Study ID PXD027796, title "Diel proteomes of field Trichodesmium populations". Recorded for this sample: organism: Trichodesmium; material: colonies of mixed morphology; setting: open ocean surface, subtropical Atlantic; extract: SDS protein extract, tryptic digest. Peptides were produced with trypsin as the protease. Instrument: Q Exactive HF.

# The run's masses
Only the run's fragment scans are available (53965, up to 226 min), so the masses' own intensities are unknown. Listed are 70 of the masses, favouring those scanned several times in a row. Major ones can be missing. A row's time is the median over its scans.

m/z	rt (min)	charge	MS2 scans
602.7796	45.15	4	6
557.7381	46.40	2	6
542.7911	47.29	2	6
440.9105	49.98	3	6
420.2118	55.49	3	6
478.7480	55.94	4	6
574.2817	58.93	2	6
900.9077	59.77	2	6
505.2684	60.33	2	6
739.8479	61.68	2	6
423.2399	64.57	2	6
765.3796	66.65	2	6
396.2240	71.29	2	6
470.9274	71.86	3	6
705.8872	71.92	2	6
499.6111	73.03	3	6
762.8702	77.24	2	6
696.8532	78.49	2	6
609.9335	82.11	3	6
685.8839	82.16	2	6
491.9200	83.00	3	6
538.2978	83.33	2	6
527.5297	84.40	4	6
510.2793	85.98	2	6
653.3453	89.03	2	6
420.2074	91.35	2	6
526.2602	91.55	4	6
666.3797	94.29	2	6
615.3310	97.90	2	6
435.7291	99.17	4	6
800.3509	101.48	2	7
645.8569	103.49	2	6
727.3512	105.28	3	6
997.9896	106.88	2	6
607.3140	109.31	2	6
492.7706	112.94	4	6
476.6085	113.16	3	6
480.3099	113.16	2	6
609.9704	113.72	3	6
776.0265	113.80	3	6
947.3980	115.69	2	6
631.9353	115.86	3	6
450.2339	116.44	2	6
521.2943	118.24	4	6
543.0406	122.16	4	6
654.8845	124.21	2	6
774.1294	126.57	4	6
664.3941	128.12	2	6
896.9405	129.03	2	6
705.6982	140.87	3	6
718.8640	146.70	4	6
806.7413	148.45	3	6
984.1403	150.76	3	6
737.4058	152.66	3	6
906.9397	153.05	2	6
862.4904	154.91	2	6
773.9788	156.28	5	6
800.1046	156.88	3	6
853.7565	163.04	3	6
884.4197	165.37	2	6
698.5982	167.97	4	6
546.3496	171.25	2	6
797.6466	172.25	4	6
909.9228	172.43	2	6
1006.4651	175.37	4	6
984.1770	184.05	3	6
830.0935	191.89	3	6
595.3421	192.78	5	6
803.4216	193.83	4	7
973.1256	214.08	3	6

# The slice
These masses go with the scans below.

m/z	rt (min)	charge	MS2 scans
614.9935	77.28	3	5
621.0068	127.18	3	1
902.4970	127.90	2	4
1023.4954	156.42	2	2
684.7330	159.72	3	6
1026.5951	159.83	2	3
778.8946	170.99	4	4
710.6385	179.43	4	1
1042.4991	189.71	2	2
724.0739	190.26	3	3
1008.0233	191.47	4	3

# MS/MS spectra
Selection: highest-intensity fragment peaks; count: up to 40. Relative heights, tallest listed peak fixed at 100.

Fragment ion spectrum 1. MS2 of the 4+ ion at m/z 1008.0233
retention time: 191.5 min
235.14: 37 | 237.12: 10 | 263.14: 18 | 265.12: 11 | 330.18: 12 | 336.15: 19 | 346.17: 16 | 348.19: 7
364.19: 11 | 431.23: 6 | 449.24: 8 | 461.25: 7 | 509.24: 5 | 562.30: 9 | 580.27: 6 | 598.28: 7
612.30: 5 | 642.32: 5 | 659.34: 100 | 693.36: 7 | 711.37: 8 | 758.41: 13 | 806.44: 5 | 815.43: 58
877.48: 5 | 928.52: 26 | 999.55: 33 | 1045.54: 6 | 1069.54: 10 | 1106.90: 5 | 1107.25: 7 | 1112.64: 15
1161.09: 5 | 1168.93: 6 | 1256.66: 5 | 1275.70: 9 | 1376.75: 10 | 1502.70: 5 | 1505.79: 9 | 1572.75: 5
Fragment ions: 263.14 b2 +YV | 364.19 b3 +T | 598.28 b5 +YA | 711.37 b6 +L | 346.17 b3-H2O | 509.24 b4-H2O | 580.27 b5-H2O | 693.36 b6-H2O | 806.44 b7-H2O | 877.48 b8-H2O | 235.14 a2 | 336.15 internal TYA | 348.19 internal YAL | 449.24 internal TYAL
Rank 1: YVTYALLAGDASVLNDRC(+57.02)LN(+0.98)GLKETYIALGVPATSAAR via the M+1 peak
Conf.: weak
Lower-ranked matches: YVTYALLAGDASVLN(+0.98)DRC(+57.02)LNGLKETYIALGVPATSAAR via the M+1 peak, very weak

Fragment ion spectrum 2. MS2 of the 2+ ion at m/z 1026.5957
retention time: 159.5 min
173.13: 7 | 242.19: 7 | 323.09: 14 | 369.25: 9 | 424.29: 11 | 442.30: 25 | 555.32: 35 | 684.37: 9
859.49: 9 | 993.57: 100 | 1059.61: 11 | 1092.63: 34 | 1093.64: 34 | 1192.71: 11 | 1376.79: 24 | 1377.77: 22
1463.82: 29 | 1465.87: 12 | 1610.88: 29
Fragment ions: 555.32 y5 | 684.37 y6 +E | 993.57 y9 +PVI | 1092.63 y10 +V | 1376.79 y13 +GQV | 1463.82 y14 +S | 1610.88 y15 +F | 442.30 b4 | 1059.61 b10 | 424.29 b4-H2O | 173.13 a2 | 242.19 internal KL | 1093.64 y10 M+1
Rank 1: TVKLFSGQVVPVIEPVSPR
Conf.: strong

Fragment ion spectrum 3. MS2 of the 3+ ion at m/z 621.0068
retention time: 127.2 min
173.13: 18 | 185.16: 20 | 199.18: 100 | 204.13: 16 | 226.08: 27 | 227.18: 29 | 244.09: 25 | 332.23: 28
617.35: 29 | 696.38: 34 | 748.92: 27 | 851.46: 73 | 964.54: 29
Fragment ions: 332.23 y2 +K(+57.02)K | 617.35 y5 +GLD | 851.46 y7 +AY | 964.54 y8 +L | 696.38 y13++ | 227.18 b2 +II | 199.18 a2 | 226.08 internal NE-H2O | 244.09 internal NE
Rank 1: IINEPTAASLAYGLDK(+57.02)K
Conf.: very weak
Lower-ranked matches: IINEPTAASLAYGLDKK(+57.02), very weak
The doubt is over which residue is modified.

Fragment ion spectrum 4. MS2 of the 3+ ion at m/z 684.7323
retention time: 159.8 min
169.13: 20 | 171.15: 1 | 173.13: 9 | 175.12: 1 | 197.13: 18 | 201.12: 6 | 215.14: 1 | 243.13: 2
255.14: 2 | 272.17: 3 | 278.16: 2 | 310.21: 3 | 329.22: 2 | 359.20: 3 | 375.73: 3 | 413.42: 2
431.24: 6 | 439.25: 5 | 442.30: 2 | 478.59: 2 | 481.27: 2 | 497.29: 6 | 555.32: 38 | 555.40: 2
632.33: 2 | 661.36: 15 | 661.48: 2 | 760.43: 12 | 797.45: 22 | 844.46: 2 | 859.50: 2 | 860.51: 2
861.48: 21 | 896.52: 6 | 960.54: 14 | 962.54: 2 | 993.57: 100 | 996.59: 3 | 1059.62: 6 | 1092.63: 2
The same neutral mass as scan 2, at another charge and at about the same time. Shared peaks include that scan's b4, b10, y5, y9 and y10.
Fragment ions: 175.12 y1 +R | 272.17 y2 +P | 359.20 y3 +S | 555.32 y5 +PV | 278.16 y5++ | 797.45 y7 +IE | 896.52 y8 +V | 993.57 y9 +P | 497.29 y9++ | 1092.63 y10 +V | 201.12 b2 +TV | 329.22 b3 +K | 442.30 b4 +L | 861.48 b8 | 431.24 b8++ | 960.54 b9 +V | 1059.62 b10 +V | 255.14 y2-NH3 | 844.46 b8-NH3 | 173.13 a2 | 169.13 internal VP-CO | 197.13 internal VP | 215.14 internal IE-CO | 243.13 internal IE | 310.21 internal PVI | 439.25 internal PVIE
Rank 1: TVKLFSGQVVPVIEPVSPR
Conf.: very strong

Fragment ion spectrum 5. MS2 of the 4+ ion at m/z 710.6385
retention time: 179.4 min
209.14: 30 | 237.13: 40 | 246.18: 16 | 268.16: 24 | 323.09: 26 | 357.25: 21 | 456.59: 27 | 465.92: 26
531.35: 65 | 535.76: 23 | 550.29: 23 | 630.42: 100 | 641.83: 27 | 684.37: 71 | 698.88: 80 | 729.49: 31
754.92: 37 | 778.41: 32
Fragment ions: 246.18 y2 +VK | 531.35 y5 +ATL | 630.42 y6 +V | 729.49 y7 +V | 237.13 b2 +HV | 550.29 b5 +EIA | 778.41 b7 +LD | 641.83 b11++ | 465.92 b12+++ +I | 754.92 b13++ +I | 209.14 a2
Rank 1: HVEIALDHRPNIIIDDGSDVVATLVK
Conf.: strong

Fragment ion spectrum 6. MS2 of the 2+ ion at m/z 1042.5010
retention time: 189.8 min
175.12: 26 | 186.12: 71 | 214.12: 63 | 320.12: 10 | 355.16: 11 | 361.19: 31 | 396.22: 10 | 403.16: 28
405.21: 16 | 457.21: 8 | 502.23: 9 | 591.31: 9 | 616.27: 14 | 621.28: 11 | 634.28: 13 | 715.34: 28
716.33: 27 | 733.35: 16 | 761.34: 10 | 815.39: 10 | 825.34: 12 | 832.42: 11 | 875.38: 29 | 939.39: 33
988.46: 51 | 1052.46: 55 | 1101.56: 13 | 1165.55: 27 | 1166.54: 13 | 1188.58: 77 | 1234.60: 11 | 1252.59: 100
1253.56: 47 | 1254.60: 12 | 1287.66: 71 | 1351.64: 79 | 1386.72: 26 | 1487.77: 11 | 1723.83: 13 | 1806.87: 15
Fragment ions: 175.12 y1 +R | 405.21 y3 +TE | 621.28 y5 +SE | 1052.46 y9 | 1165.55 y10 +I | 1252.59 y11 +S | 1351.64 y12 +V | 1723.83 y16 | 214.12 b2 +NV | 361.19 b3 +F | 634.28 b6 +GDT | 733.35 b7 +V | 832.42 b8 +V | 616.27 b6-H2O | 715.34 b7-H2O | 716.33 b7-NH3 | 815.39 b8-NH3 | 186.12 a2 | 320.12 internal FGD
Rank 1: NVFGDTVVSIVSGM(+57.02)SETER
Conf.: moderate

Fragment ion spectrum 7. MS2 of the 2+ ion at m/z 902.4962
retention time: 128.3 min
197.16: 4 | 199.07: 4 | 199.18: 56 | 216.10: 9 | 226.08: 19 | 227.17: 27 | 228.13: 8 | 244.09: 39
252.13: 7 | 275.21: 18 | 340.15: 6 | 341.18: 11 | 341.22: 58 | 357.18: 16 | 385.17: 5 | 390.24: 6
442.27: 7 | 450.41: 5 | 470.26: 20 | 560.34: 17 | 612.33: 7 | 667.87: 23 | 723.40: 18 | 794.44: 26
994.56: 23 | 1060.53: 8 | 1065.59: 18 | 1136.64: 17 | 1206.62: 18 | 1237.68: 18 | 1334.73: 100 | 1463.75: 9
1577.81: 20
Fragment ions: 275.21 y2 +KK | 390.24 y3 +D | 560.34 y5 +GL | 723.40 y6 +Y | 794.44 y7 +A | 994.56 y9 +SL | 1065.59 y10 +A | 1237.68 y12 +TA | 1334.73 y13 +P | 667.87 y13++ | 1577.81 y15 +NE | 227.17 b2 +II | 341.22 b3 +N | 470.26 b4 +E | 199.18 a2 | 216.10 internal NE-CO | 226.08 internal NE-H2O | 228.13 internal IN | 244.09 internal NE | 341.18 internal PTAA | 357.18 internal INE
Rank 1: IINEPTAASLAYGLDKK
Conf.: very strong

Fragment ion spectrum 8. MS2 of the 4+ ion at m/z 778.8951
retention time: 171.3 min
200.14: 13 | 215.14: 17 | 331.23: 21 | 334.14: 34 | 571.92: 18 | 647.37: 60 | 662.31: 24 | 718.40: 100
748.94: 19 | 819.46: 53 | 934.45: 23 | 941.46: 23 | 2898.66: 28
Fragment ions: 331.23 y3 +LAK | 647.37 y6 +NTT | 718.40 y7 +A | 819.46 y8 +T | 334.14 b3 +ADF | 662.31 b6 +AKE | 200.14 y2-H2O | 215.14 internal LT
Rank 1: ADFAKEIGTPIIM(+15.99)HDYLTGGFTANTTLAK
Conf.: weak

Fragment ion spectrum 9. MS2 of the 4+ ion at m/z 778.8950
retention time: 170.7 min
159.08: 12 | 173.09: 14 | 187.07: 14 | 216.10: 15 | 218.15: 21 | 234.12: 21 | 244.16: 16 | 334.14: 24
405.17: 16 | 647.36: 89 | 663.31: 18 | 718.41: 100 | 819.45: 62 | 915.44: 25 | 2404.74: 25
Fragment ions: 218.15 y2 +AK | 647.36 y6 | 718.41 y7 +A | 819.45 y8 +T | 187.07 b2 +AD | 334.14 b3 +F | 405.17 b4 +A | 915.44 b9-H2O | 159.08 a2 | 173.09 internal TA | 216.10 internal NT
Rank 1: ADFAKEIGTPIIM(+15.99)HDYLTGGFTANTTLAK
Conf.: strong

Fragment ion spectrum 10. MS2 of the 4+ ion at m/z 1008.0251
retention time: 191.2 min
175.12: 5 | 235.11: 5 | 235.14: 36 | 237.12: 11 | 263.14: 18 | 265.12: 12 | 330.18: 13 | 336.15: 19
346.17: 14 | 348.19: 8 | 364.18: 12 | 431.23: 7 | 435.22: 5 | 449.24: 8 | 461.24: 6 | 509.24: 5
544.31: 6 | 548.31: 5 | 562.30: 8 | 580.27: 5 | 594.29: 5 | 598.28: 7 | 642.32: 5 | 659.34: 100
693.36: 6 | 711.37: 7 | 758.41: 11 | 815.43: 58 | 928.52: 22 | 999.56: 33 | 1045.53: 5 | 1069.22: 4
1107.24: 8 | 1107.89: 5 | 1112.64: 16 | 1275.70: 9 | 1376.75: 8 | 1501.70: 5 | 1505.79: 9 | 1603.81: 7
Fragment ions: 175.12 y1 +R | 263.14 b2 +YV | 364.18 b3 +T | 598.28 b5 +YA | 711.37 b6 +L | 346.17 b3-H2O | 509.24 b4-H2O | 580.27 b5-H2O | 693.36 b6-H2O | 235.14 a2 | 336.15 internal TYA | 348.19 internal YAL | 435.22 internal VTYA | 449.24 internal TYAL
Rank 1: YVTYALLAGDASVLNDRC(+57.02)LN(+0.98)GLKETYIALGVPATSAAR via the M+1 peak
Conf.: weak
Lower-ranked matches: YVTYALLAGDASVLN(+0.98)DRC(+57.02)LNGLKETYIALGVPATSAAR via the M+1 peak, very weak

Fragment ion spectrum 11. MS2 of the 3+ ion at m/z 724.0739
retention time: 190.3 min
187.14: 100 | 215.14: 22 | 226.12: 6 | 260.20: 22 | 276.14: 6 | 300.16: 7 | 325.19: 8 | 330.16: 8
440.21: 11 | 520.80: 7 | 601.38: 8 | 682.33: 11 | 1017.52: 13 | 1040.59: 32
Fragment ions: 260.20 y2 +KL | 601.38 y5 +IEV | 1040.59 y10 | 520.80 y10++ | 215.14 b2 +TI | 330.16 b3 +D | 1017.52 b9 | 187.14 a2 | 226.12 internal PAG | 276.14 internal M(+15.99)K | 300.16 internal IDA | 325.19 internal PAGV | 440.21 internal PAGVD
Rank 1: TIDALM(+15.99)KLDLPAGVDIEVKL
Conf.: strong

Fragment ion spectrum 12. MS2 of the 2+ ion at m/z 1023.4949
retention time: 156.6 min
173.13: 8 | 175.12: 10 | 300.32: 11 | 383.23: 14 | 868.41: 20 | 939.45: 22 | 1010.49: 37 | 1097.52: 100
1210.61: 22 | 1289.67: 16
Fragment ions: 175.12 y1 +R | 868.41 y7 | 939.45 y8 +A | 1010.49 y9 +A | 1097.52 y10 +S | 1210.61 y11 +I
Rank 1: ASLNTDSFISAASFQETTR
Conf.: strong

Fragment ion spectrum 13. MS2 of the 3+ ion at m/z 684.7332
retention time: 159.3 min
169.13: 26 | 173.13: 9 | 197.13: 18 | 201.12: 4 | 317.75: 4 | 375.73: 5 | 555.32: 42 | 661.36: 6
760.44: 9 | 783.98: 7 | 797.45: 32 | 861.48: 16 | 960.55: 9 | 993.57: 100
The same precursor as scan 4. Recurring here: scan 4's b2, b8, b9, y5, y7 and y9.
Fragment ions: 555.32 y5 | 797.45 y7 +IE | 993.57 y9 +PV | 201.12 b2 +TV | 861.48 b8 | 960.55 b9 +V | 173.13 a2 | 169.13 internal VP-CO | 197.13 internal VP
Rank 1: TVKLFSGQVVPVIEPVSPR
Conf.: strong

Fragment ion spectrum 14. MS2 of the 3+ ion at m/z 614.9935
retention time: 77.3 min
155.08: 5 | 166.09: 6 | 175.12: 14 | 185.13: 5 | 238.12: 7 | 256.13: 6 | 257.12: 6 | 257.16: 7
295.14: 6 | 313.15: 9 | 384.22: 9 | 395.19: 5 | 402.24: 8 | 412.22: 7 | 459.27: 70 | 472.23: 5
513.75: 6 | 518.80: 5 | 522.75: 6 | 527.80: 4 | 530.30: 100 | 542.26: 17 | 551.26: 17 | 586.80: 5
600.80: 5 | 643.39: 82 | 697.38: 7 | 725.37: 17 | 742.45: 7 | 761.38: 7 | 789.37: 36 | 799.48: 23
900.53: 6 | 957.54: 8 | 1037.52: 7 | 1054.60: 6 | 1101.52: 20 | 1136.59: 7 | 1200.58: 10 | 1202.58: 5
Fragment ions: 175.12 y1 +R | 402.24 y4 +GAV | 459.27 y5 +G | 530.30 y6 +A | 643.39 y7 +I | 742.45 y8 +V | 799.48 y9 +G | 900.53 y10 +T | 957.54 y11 +G | 1054.60 y12 +P | 527.80 y12++ | 789.37 b7 | 395.19 b7++ | 472.23 b9++ +PG | 522.75 b10++ +T | 1101.52 b11 +G | 551.26 b11++ | 1200.58 b12 +V | 600.80 b12++ | 257.16 y2-NH3 | 518.80 y12-H2O++ | 725.37 b7-CH4SO | 513.75 b10-H2O++ | 1037.52 b11-CH4SO | 542.26 b11-H2O++ | 761.38 a7 | 155.08 internal PG | 185.13 internal IA | 238.12 internal PGT-H2O | 256.13 internal PGT | 257.12 internal AGGA | 313.15 internal PGTG | 412.22 internal PGTGV
Rank 1: VM(+15.99)M(+15.99)RPAAPGTGVIAGGAVR
Conf.: moderate
Lower-ranked matches: VM(+15.99)MRPASPGTGVIAGGAVR, very weak
The evidence is split between these peptides.

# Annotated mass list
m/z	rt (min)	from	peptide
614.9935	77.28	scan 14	VM(+15.99)M(+15.99)RPAAPGTGVIAGGAVR (uncertain)
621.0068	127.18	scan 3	IINEPTAASLAYGLDK(+57.02)K (only a guess)
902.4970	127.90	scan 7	IINEPTAASLAYGLDKK
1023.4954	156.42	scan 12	ASLNTDSFISAASFQETTR
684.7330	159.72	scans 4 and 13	TVKLFSGQVVPVIEPVSPR
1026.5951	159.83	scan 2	TVKLFSGQVVPVIEPVSPR
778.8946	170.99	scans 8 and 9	ADFAKEIGTPIIM(+15.99)HDYLTGGFTANTTLAK
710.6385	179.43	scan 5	HVEIALDHRPNIIIDDGSDVVATLVK
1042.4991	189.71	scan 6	NVFGDTVVSIVSGM(+57.02)SETER (uncertain)
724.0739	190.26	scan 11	TIDALM(+15.99)KLDLPAGVDIEVKL
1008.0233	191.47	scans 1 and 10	YVTYALLAGDASVLNDRC(+57.02)LN(+0.98)GLKETYIALGVPATSAAR via the M+1 peak (only a guess)